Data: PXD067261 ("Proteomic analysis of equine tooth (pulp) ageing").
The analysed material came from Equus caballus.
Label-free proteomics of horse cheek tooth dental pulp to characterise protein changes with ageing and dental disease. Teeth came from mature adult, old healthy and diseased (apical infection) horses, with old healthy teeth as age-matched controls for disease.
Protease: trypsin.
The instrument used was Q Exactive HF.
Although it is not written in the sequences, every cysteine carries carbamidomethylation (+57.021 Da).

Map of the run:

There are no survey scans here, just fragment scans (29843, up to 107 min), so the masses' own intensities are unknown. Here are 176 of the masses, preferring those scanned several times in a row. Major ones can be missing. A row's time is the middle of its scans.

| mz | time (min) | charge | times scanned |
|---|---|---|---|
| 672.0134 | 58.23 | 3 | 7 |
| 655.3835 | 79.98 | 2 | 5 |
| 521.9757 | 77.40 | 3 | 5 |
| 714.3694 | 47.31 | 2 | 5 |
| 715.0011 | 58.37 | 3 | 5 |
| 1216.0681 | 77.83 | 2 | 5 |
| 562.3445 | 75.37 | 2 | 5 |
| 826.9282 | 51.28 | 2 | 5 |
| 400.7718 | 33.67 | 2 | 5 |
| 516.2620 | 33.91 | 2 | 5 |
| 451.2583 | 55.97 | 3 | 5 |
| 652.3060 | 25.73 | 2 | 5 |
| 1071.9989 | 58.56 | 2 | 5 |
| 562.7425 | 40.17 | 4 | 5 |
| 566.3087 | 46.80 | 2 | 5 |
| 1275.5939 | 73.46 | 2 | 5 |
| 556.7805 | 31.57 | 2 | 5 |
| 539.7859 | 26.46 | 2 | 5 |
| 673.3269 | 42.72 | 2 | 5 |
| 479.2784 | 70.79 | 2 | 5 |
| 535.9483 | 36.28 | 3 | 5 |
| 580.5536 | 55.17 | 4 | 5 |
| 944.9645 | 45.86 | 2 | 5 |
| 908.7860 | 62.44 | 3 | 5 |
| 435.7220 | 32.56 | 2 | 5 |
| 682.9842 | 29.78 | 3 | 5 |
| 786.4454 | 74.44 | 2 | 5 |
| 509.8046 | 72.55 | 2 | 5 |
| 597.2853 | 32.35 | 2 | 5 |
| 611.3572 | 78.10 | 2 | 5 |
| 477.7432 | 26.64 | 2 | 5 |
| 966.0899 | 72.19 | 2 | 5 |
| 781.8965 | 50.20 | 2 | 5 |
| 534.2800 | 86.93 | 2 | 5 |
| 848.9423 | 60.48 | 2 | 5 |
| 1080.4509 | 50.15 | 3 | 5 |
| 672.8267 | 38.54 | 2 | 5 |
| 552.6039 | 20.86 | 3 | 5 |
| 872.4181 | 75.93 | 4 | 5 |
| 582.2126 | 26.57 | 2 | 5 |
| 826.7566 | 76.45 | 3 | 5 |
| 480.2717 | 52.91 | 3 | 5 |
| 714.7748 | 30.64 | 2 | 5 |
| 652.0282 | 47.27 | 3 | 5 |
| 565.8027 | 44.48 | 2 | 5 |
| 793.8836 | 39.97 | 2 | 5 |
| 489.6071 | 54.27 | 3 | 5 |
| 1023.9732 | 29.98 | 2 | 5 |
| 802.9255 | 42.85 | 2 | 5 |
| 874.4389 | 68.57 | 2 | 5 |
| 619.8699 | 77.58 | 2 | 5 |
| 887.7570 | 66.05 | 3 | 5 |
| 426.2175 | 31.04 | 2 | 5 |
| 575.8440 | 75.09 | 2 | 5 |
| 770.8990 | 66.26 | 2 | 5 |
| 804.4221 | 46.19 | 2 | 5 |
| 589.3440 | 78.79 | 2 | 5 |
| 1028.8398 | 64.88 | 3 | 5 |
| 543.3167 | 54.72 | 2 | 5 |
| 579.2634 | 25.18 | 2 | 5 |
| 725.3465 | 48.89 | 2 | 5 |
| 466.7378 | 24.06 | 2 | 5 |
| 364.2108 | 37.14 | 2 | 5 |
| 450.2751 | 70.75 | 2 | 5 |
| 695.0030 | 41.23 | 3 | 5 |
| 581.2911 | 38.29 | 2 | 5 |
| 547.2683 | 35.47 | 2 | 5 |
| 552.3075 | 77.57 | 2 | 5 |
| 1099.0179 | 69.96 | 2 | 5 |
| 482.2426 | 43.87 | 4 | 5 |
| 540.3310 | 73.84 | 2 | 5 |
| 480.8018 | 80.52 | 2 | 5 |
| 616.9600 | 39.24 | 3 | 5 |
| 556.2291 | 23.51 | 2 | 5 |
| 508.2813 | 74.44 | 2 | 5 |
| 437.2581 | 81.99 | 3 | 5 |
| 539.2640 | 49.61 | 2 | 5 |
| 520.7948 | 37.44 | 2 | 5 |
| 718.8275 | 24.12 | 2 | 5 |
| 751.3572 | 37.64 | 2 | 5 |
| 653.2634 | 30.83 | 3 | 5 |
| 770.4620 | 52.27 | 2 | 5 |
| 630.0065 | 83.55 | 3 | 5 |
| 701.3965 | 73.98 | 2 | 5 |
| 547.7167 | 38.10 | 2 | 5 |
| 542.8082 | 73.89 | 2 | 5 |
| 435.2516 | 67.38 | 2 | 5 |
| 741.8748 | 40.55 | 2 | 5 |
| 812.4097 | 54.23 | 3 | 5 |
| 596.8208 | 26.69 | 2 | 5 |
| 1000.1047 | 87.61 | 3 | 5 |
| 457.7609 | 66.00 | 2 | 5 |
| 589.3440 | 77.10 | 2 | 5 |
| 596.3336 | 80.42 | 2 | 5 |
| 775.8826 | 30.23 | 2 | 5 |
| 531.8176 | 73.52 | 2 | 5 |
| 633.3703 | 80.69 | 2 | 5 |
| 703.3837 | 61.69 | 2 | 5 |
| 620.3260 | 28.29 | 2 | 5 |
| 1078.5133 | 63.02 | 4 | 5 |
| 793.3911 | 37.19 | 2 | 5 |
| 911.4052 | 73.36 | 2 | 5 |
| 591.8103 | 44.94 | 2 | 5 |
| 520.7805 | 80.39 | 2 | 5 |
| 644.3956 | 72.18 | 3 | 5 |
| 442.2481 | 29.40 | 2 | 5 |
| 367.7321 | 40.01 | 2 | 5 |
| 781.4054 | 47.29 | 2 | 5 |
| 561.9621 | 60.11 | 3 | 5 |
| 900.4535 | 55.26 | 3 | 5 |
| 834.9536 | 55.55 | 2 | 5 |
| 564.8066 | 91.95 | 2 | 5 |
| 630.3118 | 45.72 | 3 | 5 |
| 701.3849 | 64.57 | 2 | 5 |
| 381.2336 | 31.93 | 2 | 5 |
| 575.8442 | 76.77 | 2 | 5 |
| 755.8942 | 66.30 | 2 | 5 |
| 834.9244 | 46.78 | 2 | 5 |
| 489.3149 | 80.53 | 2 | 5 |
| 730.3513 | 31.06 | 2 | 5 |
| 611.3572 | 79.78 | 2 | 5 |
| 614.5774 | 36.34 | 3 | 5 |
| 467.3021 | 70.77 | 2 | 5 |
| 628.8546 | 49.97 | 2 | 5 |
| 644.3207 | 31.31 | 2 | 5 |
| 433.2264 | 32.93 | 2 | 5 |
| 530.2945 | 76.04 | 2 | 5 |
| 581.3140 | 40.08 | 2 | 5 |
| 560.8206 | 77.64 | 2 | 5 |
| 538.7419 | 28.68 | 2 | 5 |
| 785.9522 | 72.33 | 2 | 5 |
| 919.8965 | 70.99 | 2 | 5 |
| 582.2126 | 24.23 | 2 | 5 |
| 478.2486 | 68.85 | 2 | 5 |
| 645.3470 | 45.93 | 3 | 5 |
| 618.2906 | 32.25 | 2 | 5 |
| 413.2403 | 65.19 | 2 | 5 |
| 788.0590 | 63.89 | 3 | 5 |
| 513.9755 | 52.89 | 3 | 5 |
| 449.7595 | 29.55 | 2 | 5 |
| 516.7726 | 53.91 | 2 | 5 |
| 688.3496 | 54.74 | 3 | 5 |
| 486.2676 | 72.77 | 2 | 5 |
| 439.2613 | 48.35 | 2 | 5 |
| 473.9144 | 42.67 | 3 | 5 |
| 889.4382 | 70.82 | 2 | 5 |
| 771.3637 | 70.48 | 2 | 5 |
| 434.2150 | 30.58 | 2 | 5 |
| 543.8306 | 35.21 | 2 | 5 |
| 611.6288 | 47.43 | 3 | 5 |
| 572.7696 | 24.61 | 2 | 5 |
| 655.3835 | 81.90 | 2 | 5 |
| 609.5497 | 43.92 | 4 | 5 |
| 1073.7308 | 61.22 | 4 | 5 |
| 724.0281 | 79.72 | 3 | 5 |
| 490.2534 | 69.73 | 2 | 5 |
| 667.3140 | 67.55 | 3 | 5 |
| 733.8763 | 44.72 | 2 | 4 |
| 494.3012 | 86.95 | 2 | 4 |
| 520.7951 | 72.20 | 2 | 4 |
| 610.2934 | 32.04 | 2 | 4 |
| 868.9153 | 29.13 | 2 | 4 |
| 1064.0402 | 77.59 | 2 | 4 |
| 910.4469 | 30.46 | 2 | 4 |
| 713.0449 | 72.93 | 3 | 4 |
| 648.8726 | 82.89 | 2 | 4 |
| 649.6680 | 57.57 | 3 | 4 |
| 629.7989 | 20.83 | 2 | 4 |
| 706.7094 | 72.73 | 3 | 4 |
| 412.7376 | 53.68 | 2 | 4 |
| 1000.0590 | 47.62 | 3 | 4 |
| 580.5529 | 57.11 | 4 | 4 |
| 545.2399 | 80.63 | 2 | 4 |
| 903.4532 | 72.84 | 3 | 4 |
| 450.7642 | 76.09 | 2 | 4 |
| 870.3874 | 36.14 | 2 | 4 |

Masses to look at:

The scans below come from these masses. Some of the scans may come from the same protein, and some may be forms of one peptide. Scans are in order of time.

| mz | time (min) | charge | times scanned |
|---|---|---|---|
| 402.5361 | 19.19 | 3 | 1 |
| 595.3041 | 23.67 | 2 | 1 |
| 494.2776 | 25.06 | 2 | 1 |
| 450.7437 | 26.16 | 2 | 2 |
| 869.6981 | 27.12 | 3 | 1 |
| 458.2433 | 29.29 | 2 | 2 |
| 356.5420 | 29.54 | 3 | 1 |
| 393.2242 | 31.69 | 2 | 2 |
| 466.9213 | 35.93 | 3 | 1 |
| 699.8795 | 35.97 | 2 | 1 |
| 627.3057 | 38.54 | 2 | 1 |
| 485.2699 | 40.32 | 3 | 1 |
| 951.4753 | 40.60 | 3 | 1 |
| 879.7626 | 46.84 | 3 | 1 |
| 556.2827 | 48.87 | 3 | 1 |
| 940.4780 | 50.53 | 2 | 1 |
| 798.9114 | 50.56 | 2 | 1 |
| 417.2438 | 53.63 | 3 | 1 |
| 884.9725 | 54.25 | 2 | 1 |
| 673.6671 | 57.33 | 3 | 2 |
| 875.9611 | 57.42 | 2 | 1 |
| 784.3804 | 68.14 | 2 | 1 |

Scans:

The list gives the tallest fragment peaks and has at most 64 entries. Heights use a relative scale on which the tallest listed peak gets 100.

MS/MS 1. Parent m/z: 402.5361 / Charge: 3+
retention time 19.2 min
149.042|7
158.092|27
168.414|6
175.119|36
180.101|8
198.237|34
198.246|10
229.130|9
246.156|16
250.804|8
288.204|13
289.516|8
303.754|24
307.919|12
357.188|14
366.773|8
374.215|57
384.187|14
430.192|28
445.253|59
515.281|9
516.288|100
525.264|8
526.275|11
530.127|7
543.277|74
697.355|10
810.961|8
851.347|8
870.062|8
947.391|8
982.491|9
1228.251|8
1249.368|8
Ion assignments: 175.119 = y1 | 246.156 = y2 | 374.215 = y3 | 445.253 = y4 | 516.288 = y5 | 430.192 = b4 | 543.277 = b5 | 158.092 = y1-NH3 | 229.130 = y2-NH3 | 357.188 = y3-NH3 | 525.264 = b5-H2O | 697.355 = b7-CH4SO | 515.281 = a5
Peptide candidates:
* KEGDLM[Oxidation]AAQAR (very high, 99%)
From: Prelamin-A/C (LMNA, A0A9L0R6R8)

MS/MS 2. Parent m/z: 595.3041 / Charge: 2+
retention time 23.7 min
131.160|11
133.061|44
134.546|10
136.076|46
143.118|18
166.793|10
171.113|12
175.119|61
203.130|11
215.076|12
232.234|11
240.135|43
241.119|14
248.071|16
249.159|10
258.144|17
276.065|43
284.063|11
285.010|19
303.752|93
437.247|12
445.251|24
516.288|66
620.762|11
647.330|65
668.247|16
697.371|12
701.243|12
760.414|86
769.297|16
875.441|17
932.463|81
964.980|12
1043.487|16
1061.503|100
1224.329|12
Relative to scan 1, this peptide measures about 15.99 Da lighter. Shared peaks include scan 1's y1, y4 and y5.
Ion assignments: 175.119 = y1 | 445.251 = y4 | 516.288 = y5 | 647.330 = y6 | 760.414 = y7 | 875.441 = y8 | 932.463 = y9 | 1061.503 = y10 | 258.144 = b2 | 1043.487 = y10-H2O | 240.135 = b2-H2O | 241.119 = b2-NH3
Peptide candidates:
* KEGDLMAAQAR (very high, 99%)
From: Prelamin-A/C (LMNA, A0A9L0R6R8)

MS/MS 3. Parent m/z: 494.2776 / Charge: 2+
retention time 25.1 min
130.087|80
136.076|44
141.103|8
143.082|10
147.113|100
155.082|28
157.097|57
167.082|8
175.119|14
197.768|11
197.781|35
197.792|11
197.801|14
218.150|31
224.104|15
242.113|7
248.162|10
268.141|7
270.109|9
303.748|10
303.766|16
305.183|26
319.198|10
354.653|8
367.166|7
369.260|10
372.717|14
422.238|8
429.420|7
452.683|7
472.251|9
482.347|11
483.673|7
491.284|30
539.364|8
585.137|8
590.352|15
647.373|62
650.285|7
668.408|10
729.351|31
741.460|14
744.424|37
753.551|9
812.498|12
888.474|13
Ion assignments: 147.113 = y1 | 218.150 = y2 | 305.183 = y3 | 491.284 = y5 | 590.352 = y6 | 647.373 = y7 | 744.424 = y8 | 372.717 = y8²⁺ | 888.474 = y10 | 157.097 = b2 | 130.087 = y1-NH3 | 155.082 = int. PG | 224.104 = int. GSP-H2O | 242.113 = int. GSP
Peptide candidates:
* VGSPGVSVSAK (very high, 99%)
From: AHNAK nucleoprotein (AHNAK, A0A3Q2HJF2)

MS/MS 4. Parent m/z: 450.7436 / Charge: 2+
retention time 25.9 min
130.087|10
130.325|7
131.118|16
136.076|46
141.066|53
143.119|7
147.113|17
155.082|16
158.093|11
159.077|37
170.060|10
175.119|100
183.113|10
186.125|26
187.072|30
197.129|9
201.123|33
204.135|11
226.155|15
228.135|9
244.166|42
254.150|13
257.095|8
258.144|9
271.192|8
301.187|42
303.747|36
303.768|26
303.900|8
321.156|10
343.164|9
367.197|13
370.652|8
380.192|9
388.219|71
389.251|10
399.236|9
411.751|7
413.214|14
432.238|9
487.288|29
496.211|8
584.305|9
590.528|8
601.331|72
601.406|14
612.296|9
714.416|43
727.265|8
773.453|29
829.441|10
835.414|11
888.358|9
Ion assignments: 147.113 = y1 | 244.166 = y2 | 301.187 = y3 | 388.219 = y4 | 487.288 = y5 | 601.331 = y6 | 714.416 = y7 | 829.441 = y8 | 187.072 = b2 | 130.087 = y1-NH3 | 226.155 = y2-H2O | 584.305 = y6-NH3 | 159.077 = a2 | 343.164 = int. DIN
Peptide candidates:
* ADINVSGPK (very high, 99%)
From: AHNAK nucleoprotein (AHNAK, A0A3Q2HJF2)

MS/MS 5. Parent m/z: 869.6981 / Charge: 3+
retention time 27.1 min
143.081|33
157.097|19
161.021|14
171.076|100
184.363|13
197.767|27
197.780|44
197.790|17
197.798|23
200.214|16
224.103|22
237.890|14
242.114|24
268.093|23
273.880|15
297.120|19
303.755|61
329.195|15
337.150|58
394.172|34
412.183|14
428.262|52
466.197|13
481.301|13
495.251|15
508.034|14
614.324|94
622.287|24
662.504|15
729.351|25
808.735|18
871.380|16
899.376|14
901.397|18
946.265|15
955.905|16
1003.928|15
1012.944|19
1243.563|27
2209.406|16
Ion assignments: 329.195 = y3 | 428.262 = y4 | 614.324 = y6 | 729.351 = y7 | 901.397 = y9 | 1243.563 = y12 | 622.287 = y12²⁺ | 899.376 = y18²⁺ | 955.905 = y19²⁺ | 268.093 = b3-H2O | 224.103 = int. SGP-H2O | 242.114 = int. SGP
Peptide candidates:
* GDP[Oxidation]GP[Oxidation]SGPP[Oxidation]GPP[Oxidation]GDDGERGDDGEVGPR (very low, 20%)
* GDP[Oxidation]GPSGP[Oxidation]P[Oxidation]GPP[Oxidation]GDDGERGDDGEVGPR (very low, 15%)
From: Collagen type V alpha 1 chain (COL5A1, A0A5F5PRZ7), if the peptide is right

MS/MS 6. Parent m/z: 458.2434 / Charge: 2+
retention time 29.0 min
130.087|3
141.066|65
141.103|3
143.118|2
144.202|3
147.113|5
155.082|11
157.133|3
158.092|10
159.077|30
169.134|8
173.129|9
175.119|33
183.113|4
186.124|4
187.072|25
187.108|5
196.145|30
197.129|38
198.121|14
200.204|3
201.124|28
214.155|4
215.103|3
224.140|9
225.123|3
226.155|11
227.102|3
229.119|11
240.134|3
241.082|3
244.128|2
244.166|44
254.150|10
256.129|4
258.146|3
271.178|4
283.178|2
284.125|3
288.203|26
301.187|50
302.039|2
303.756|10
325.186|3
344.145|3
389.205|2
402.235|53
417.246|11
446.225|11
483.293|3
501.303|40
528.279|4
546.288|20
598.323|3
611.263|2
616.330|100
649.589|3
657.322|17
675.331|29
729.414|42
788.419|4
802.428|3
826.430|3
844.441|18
Ion assignments: 147.113 = y1 | 244.166 = y2 | 301.187 = y3 | 402.235 = y4 | 501.303 = y5 | 616.330 = y6 | 729.414 = y7 | 844.441 = y8 | 187.072 = b2 | 130.087 = y1-NH3 | 226.155 = y2-H2O | 283.178 = y3-H2O | 483.293 = y5-H2O | 598.323 = y6-H2O | 826.430 = y8-H2O | 159.077 = a2 | 155.082 = int. GP | 173.129 = int. VT-CO | 183.113 = int. VT-H2O | 187.108 = int. DV-CO | 201.124 = int. VT | 215.103 = int. DV | 229.119 = int. DI | 240.134 = int. VTG-H2O | 256.129 = int. TGP | 258.146 = int. VTG | 344.145 = int. DID
Peptide candidates:
* ADIDVTGPK (very high, 98%)
From: AHNAK nucleoprotein (AHNAK, A0A3Q2HJF2)

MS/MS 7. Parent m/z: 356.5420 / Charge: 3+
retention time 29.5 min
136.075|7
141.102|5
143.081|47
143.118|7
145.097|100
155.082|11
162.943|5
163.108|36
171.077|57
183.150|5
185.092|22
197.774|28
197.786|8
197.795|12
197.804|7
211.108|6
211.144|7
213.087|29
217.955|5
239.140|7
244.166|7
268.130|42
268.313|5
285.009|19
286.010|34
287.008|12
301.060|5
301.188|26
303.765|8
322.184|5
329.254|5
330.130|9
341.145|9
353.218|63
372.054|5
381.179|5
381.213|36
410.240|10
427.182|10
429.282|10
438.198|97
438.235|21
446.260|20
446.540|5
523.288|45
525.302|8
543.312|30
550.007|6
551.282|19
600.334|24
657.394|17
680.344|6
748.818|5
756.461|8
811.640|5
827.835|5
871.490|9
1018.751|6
Ion assignments: 244.166 = y2 | 301.188 = y3 | 429.282 = y4 | 657.394 = y6 | 756.461 = y7 | 871.490 = y8
Peptide candidates:
* VPDVDIKGPK (high, 90%)
From: AHNAK nucleoprotein (AHNAK, A0A3Q2HJF2)

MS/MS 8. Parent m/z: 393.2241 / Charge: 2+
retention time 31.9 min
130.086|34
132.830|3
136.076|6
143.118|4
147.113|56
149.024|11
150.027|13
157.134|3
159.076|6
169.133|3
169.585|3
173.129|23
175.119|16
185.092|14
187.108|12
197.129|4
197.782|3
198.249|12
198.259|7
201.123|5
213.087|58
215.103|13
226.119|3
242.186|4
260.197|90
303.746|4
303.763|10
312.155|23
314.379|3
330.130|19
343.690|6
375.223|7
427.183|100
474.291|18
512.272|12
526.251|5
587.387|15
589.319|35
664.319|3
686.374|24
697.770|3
Compared with scan 7, the neutral mass is about 282.17 Da lighter. Moved by the same mass: that scan's y4 to 147.113 (y1 here), y6 to 375.223 (y3 here), y7 to 474.291 (y4 here), y8 to 589.319 (y5 here).
Ion assignments: 147.113 = y1 | 260.197 = y2 | 375.223 = y3 | 474.291 = y4 | 589.319 = y5 | 686.374 = y6 | 343.690 = y6²⁺ | 197.129 = b2 | 312.155 = b3 | 526.251 = b5 | 130.086 = y1-NH3 | 242.186 = y2-H2O | 169.133 = a2 | 185.092 = int. PD-CO | 187.108 = int. DV-CO | 213.087 = int. PD | 215.103 = int. DV | 330.130 = int. DVD | 427.183 = int. PDVD
Peptide candidates:
* VPDVDIK (very high, 99%)
From: AHNAK nucleoprotein (AHNAK, A0A3Q2HJF2)

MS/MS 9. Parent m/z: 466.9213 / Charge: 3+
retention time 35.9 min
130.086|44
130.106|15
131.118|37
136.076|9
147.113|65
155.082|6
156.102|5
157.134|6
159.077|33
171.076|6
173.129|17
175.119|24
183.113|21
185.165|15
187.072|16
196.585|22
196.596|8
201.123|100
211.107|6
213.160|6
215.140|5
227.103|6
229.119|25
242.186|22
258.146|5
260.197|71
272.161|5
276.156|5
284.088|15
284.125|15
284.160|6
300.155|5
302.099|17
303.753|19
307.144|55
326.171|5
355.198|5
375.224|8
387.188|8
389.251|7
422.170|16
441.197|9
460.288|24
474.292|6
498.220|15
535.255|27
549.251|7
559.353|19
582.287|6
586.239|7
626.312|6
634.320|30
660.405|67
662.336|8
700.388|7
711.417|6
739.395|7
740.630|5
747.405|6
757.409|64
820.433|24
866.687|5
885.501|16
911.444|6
Ion assignments: 147.113 = y1 | 260.197 = y2 | 375.224 = y3 | 474.292 = y4 | 700.388 = y6 | 757.409 = y7 | 885.501 = y8 | 229.119 = b2 | 130.086 = y1-NH3 | 242.186 = y2-H2O | 739.395 = y7-H2O | 211.107 = b2-H2O | 201.123 = a2 | 258.146 = a3 | 284.088 = int. EGD-H2O | 284.125 = int. GPE | 302.099 = int. EGD | 326.171 = int. PEV | 441.197 = int. PEVD
Peptide candidates:
* VEGDLKGPEVDLK (low, 50%)
* VEGDLKGPEVDIK (low, 50%)
From: AHNAK nucleoprotein (AHNAK, A0A3Q2HJF2)
Probably mixed in: DAIVLDCK/2 at m/z 467.24, with 187.072 = b2 | 300.155 = b3 | 307.144 = y2 | 422.170 = y3 | 535.255 = y4 | 634.320 = y5 | 747.405 = y6

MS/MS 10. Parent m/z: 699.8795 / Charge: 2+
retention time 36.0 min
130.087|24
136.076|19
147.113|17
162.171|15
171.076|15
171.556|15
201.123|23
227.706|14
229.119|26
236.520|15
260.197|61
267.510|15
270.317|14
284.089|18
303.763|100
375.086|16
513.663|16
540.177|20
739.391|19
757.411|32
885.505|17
Ion assignments: 147.113 = y1 | 260.197 = y2 | 757.411 = y7 | 885.505 = y8 | 229.119 = b2 | 130.087 = y1-NH3 | 201.123 = a2
Peptide candidates:
* VEGDLKGPEVDLK (low, 45%)
* VEGDLKGPEVDIK (low, 45%)
From: AHNAK nucleoprotein (AHNAK, A0A3Q2HJF2)

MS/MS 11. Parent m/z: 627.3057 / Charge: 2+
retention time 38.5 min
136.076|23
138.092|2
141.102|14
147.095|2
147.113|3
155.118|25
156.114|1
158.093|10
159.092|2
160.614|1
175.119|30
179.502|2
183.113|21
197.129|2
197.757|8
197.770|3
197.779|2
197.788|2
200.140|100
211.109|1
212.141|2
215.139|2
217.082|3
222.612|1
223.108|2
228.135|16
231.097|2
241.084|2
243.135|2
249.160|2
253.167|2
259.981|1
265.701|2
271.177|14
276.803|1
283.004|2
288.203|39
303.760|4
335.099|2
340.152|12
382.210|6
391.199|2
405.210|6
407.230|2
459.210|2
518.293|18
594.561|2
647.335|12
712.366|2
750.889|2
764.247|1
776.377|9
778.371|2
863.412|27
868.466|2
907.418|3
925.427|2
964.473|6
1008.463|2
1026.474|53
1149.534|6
Ion assignments: 405.210 = y3 | 518.293 = y4 | 647.335 = y5 | 776.377 = y6 | 863.412 = y7 | 1026.474 = y8 | 228.135 = b2 | 391.199 = b3 | 231.097 = y2-H2O | 1008.463 = y8-H2O | 211.109 = b2-NH3 | 200.140 = a2 | 215.139 = int. EL-CO | 217.082 = int. SE | 243.135 = int. EL | 459.210 = int. SEEL | 136.076 = immonium Y
Peptide candidates:
* NIYSEELRET (very high, 99%)
From: Prelamin-A/C (LMNA, A0A9L0R6R8)

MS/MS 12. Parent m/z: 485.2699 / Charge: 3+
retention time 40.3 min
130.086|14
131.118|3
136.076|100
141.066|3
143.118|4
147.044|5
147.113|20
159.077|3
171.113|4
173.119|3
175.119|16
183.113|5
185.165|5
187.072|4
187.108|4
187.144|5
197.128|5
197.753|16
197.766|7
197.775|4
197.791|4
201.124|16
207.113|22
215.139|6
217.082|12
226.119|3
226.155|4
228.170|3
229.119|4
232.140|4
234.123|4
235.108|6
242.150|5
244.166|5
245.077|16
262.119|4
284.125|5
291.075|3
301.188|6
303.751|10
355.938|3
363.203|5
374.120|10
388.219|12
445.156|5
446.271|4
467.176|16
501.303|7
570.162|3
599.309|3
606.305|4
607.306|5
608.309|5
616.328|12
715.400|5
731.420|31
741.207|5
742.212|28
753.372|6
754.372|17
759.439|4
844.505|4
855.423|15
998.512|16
Ion assignments: 147.113 = y1 | 244.166 = y2 | 301.188 = y3 | 388.219 = y4 | 501.303 = y5 | 616.328 = y6 | 715.400 = y7 | 998.512 = y10 | 229.119 = b2 | 130.086 = y1-NH3 | 226.155 = y2-H2O | 242.150 = y5-H2O²⁺ | 599.309 = y6-NH3 | 201.124 = a2 | 284.125 = int. GPE
Peptide candidates:
* LDVKGPEVDISGPK (very high, 99%)
From: AHNAK nucleoprotein (AHNAK, A0A3Q2HJF2)

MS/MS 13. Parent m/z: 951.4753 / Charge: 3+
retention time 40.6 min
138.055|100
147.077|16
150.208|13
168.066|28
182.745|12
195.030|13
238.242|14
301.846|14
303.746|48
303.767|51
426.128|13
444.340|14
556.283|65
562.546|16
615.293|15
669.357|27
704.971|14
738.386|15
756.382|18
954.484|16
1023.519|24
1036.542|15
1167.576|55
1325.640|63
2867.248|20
Ion assignments: 556.283 = y6 | 1023.519 = y10 | 1167.576 = y12 | 1325.640 = y14 | 669.357 = b8 | 756.382 = b9 | 954.484 = b11 | 738.386 = b9-H2O
Peptide candidates:
* LPSGSGAVSPTTGSAGSISASGPELQGAGHSK (low, 60%)
From: AHNAK nucleoprotein (AHNAK, A0A3Q2HJF2), if the peptide is right

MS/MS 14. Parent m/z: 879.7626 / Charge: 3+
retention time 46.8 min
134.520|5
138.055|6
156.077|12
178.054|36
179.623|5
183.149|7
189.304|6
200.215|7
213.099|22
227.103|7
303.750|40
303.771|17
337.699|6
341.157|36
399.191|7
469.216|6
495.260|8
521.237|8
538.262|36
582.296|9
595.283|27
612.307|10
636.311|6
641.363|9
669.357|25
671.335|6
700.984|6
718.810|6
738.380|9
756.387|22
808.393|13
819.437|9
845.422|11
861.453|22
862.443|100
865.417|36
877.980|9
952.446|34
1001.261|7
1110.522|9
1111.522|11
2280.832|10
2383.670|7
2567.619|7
Ion assignments: 156.077 = y1 | 213.099 = y2 | 341.157 = y4 | 469.216 = y5 | 582.296 = y6 | 808.393 = y8 | 865.417 = y9 | 952.446 = y10 | 1110.522 = y12 | 612.307 = y13²⁺ | 669.357 = b8 | 756.387 = b9 | 738.380 = b9-H2O | 183.149 = a2 | 641.363 = a8 | 1111.522 = y12 13C
Peptide candidates:
* LPSGSGAVSPTTGSAGSISASGPELQGAGH (high, 90%)
From: AHNAK nucleoprotein (AHNAK, A0A3Q2HJF2)

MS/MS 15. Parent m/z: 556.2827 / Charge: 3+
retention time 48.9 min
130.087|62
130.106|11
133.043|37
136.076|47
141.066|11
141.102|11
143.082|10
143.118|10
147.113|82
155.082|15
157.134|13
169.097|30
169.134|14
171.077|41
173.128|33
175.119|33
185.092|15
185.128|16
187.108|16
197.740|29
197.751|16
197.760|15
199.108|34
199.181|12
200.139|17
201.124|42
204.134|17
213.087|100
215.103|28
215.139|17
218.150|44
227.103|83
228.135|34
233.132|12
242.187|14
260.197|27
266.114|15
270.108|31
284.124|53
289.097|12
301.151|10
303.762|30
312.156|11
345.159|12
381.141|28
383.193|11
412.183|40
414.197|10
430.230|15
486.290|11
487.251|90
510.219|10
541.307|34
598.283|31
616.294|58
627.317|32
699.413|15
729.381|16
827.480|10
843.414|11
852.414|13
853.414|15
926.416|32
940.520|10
Ion assignments: 147.113 = y1 | 218.150 = y2 | 430.230 = y4 | 487.251 = y5 | 616.294 = y6 | 729.381 = y7 | 843.414 = y8 | 215.103 = b2 | 130.087 = y1-NH3 | 200.139 = y2-H2O | 201.124 = y2-NH3 | 598.283 = y6-H2O | 187.108 = a2 | 270.108 = int. GPD | 284.124 = int. APD | 312.156 = int. PDV | 383.193 = int. APDV | 414.197 = int. DINA
Peptide candidates:
* VDINAPDVNIEGPDAK (very high, 99%)
From: AHNAK nucleoprotein (AHNAK, A0A3Q2HJF2)

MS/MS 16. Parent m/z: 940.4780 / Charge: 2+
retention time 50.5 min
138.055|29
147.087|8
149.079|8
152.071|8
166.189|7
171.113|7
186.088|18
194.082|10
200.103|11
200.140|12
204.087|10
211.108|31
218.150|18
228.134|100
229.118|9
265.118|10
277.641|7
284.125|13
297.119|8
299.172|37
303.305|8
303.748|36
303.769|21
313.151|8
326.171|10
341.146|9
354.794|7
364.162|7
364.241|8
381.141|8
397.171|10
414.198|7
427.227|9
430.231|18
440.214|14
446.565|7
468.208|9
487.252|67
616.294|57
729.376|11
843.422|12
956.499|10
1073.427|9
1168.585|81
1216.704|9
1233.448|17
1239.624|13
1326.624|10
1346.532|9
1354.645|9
Ion assignments: 218.150 = y2 | 430.231 = y4 | 487.252 = y5 | 616.294 = y6 | 729.376 = y7 | 843.422 = y8 | 956.499 = y9 | 1168.585 = y11 | 1239.624 = y12 | 1354.645 = y13 | 228.134 = b2 | 299.172 = b3 | 211.108 = b2-NH3 | 200.140 = a2 | 186.088 = int. AN | 200.103 = int. QA | 229.118 = int. LD | 284.125 = int. DAP | 326.171 = int. PDI | 341.146 = int. GPDA | 414.198 = int. ANLD | 427.227 = int. QANL | 440.214 = int. PDIN
Peptide candidates:
* VQANLDAPDINIEGPDAK (very high, 99%)
From: AHNAK nucleoprotein (AHNAK, A0A3Q2HJF2)

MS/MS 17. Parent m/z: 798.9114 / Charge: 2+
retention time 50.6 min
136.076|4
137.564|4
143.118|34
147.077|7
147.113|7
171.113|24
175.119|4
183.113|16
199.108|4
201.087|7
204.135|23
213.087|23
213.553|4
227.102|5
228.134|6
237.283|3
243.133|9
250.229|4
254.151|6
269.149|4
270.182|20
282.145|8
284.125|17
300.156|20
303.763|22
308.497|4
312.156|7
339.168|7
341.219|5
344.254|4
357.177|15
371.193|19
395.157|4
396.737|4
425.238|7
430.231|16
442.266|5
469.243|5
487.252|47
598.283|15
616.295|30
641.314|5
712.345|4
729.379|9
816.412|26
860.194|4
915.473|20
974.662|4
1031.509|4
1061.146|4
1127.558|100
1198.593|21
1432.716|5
Ion assignments: 147.113 = y1 | 204.135 = y2 | 430.231 = y4 | 487.252 = y5 | 616.295 = y6 | 729.379 = y7 | 816.412 = y8 | 915.473 = y9 | 1127.558 = y11 | 1198.593 = y12 | 270.182 = b3 | 469.243 = y5-H2O | 598.283 = y6-H2O | 712.345 = y7-NH3 | 143.118 = int. GI-CO | 171.113 = int. GI | 199.108 = int. PE-CO | 201.087 = int. EA | 213.087 = int. PD | 227.102 = int. PE | 243.133 = int. IE | 282.145 = int. GIE-H2O | 284.125 = int. APD | 300.156 = int. GIE | 312.156 = int. PDV | 371.193 = int. GIEA | 641.314 = int. PDVSLE
Peptide candidates:
* VGIEAPDVSLEGPEGK (very high, 99%)
From: AHNAK nucleoprotein (AHNAK, A0A3Q2HJF2)

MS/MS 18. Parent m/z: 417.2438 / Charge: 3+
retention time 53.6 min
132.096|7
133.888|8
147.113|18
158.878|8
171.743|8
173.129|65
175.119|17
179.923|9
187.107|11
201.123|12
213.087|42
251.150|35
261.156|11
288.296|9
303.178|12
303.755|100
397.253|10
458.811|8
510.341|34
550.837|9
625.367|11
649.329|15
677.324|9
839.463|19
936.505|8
Ion assignments: 147.113 = y1 | 397.253 = y3 | 510.341 = y4 | 839.463 = y7 | 936.505 = y8 | 201.123 = b2 | 173.129 = a2 | 677.324 = int. PDVDLH
Peptide candidates:
* ISLPDVDLHLK (very high, 99%)
From: AHNAK nucleoprotein (AHNAK, A0A3Q2HJF2)

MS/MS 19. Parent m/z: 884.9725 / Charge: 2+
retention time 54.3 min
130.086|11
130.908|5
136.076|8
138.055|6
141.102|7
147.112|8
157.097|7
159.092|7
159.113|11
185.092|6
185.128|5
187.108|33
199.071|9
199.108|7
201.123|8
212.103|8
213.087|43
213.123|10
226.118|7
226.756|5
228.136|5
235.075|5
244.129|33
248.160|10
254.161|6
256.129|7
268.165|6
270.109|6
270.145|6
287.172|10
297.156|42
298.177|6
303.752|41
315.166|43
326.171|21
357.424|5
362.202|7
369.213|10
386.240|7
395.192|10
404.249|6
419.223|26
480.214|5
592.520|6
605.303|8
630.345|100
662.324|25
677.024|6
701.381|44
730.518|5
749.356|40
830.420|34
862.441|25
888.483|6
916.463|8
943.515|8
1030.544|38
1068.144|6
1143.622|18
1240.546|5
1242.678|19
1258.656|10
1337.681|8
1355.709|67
Ion assignments: 147.112 = y1 | 404.249 = y4 | 630.345 = y6 | 701.381 = y7 | 830.420 = y8 | 943.515 = y9 | 1030.544 = y10 | 1143.622 = y11 | 1258.656 = y12 | 1355.709 = y13 | 187.108 = b2 | 130.086 = y1-NH3 | 386.240 = y4-H2O | 1337.681 = y13-H2O | 268.165 = b3-H2O | 159.113 = a2 | 157.097 = int. VG | 185.092 = int. PD-CO | 201.123 = int. LS | 213.087 = int. PD | 226.118 = int. GAP | 228.136 = int. VGA | 244.129 = int. SVG | 315.166 = int. SVGA | 326.171 = int. PDL
Peptide candidates:
* VSVGAPDLSLEAPEGSIK (very high, 99%)
From: AHNAK nucleoprotein (AHNAK, A0A3Q2HJF2)

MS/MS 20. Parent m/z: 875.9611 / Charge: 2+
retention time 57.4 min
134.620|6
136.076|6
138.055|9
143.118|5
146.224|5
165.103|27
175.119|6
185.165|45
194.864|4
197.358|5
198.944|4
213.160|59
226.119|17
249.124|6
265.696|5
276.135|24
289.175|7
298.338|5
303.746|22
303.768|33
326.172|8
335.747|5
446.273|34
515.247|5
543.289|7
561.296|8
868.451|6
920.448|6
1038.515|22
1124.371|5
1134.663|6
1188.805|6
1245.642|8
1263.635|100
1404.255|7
Ion assignments: 175.119 = y1 | 446.273 = y4 | 561.296 = y5 | 1038.515 = y9 | 1263.635 = y11 | 213.160 = b2 | 543.289 = y5-H2O | 920.448 = y8-NH3 | 185.165 = a2 | 226.119 = int. QP | 276.135 = int. FQ | 136.076 = immonium Y
Peptide candidates:
* VLFQPQTNVYDSLAR (high, 90%)
From: SEC24 homolog D, COPII coat complex component (SEC24D, A0A5F5PRG7)

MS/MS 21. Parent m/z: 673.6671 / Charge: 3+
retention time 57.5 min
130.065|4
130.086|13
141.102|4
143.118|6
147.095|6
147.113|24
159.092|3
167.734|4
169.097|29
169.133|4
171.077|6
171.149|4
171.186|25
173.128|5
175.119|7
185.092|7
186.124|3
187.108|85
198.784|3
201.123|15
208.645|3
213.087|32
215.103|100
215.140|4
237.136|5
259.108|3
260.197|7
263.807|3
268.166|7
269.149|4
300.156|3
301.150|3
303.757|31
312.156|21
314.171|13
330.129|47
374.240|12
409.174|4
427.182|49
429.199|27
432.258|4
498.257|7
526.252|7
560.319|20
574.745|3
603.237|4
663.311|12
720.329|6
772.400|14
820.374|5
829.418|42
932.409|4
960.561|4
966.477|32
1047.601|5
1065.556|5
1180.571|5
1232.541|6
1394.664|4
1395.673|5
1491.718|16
Ion assignments: 147.113 = y1 | 260.197 = y2 | 374.240 = y3 | 560.319 = y4 | 772.400 = y6 | 829.418 = y7 | 966.477 = y8 | 1065.556 = y9 | 1180.571 = y10 | 1394.664 = y12 | 1491.718 = y13 | 215.103 = b2 | 314.171 = b3 | 429.199 = b4 | 130.086 = y1-NH3 | 187.108 = a2 | 185.092 = int. PD-CO | 213.087 = int. PD | 237.136 = int. VH | 312.156 = int. DVP | 330.129 = int. DVD | 427.182 = int. DVPD | 526.252 = int. PDVDV | 663.311 = int. PDVDVH | 159.092 = immonium W | 1395.673 = y12 13C
Peptide candidates:
* VDVDVPDVDVHGPDWNLK (very high, 99%)
From: AHNAK nucleoprotein (AHNAK, A0A3Q2HJF2)

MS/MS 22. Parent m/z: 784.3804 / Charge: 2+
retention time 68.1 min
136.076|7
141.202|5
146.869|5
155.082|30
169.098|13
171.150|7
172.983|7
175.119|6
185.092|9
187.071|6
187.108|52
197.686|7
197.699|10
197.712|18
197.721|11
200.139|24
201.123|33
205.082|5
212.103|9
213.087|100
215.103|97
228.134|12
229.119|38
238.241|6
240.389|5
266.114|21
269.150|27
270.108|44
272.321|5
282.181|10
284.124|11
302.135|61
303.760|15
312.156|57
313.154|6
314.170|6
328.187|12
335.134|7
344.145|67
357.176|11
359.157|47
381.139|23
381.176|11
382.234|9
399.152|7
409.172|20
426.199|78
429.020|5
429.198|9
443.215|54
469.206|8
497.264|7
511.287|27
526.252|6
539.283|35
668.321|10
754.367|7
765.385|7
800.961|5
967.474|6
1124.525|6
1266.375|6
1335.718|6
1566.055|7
Ion assignments: 205.082 = y2 | 302.135 = y3 | 359.157 = y4 | 215.103 = b2 | 328.187 = b3 | 443.215 = b4 | 754.367 = b7 | 967.474 = b9 | 187.071 = y2-H2O | 284.124 = y3-H2O | 187.108 = a2 | 270.108 = int. GPD | 312.156 = int. DVP | 344.145 = int. DID | 357.176 = int. NIE | 399.152 = int. EGPD | 426.199 = int. PDVN | 539.283 = int. PDVNI | 668.321 = int. PDVNIE
Peptide candidates:
* VDIDVPDVNIEGPDA (very high, 98%)
From: AHNAK nucleoprotein (AHNAK, A0A3Q2HJF2)

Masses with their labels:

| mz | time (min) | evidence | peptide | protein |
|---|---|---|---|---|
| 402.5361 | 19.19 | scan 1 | KEGDLM[Oxidation]AAQAR | LMNA |
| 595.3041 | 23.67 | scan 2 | KEGDLMAAQAR | LMNA |
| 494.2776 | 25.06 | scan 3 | VGSPGVSVSAK | AHNAK |
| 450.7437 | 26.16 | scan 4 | ADINVSGPK | AHNAK |
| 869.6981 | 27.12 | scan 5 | GDP[Oxidation]GP[Oxidation]SGPP[Oxidation]GPP[Oxidation]GDDGERGDDGEVGPR (only a guess) | COL5A1, if the peptide is right |
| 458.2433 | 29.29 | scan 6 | ADIDVTGPK | AHNAK |
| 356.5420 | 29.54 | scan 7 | VPDVDIKGPK | AHNAK |
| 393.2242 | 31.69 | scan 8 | VPDVDIK | AHNAK |
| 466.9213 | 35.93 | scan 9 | VEGDLKGPEVDLK (I or L uncertain) | AHNAK |
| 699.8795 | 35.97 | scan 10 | VEGDLKGPEVDLK (I or L uncertain) | AHNAK |
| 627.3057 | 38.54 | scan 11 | NIYSEELRET | LMNA |
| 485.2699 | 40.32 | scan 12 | LDVKGPEVDISGPK | AHNAK |
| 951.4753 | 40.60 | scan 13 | LPSGSGAVSPTTGSAGSISASGPELQGAGHSK (uncertain) | AHNAK, if the peptide is right |
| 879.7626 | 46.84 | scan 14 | LPSGSGAVSPTTGSAGSISASGPELQGAGH | AHNAK |
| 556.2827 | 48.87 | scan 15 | VDINAPDVNIEGPDAK | AHNAK |
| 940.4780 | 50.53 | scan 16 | VQANLDAPDINIEGPDAK | AHNAK |
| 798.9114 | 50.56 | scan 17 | VGIEAPDVSLEGPEGK | AHNAK |
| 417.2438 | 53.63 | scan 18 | ISLPDVDLHLK | AHNAK |
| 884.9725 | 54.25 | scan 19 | VSVGAPDLSLEAPEGSIK | AHNAK |
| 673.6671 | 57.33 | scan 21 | VDVDVPDVDVHGPDWNLK | AHNAK |
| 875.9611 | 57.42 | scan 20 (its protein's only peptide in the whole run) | VLFQPQTNVYDSLAR | SEC24D (rests on one peptide) |
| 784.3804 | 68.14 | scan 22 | VDIDVPDVNIEGPDA | AHNAK |

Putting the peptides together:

- Scans 1, 2 and 11: 2 peptides of Prelamin-A/C (LMNA, A0A9L0R6R8). These scans cover residues 123-133 and 209-218 of its 675 residues.
- Scans 3, 4, 6, 7, 8, 9, 10, 12, 14, 15, 16, 17, 18, 19, 21 and 22: 15 peptides of AHNAK nucleoprotein (AHNAK, A0A3Q2HJF2). These scans cover residues 209-238, 250-260, 818-828, 1153-1177, 1226-1253, 1739-1747, 2849-2861, 3047-3061, 3316-3329, 3627-3642, 5155-5172 and 5374-5391 of its 5885 residues. Scan 13 may belong here too.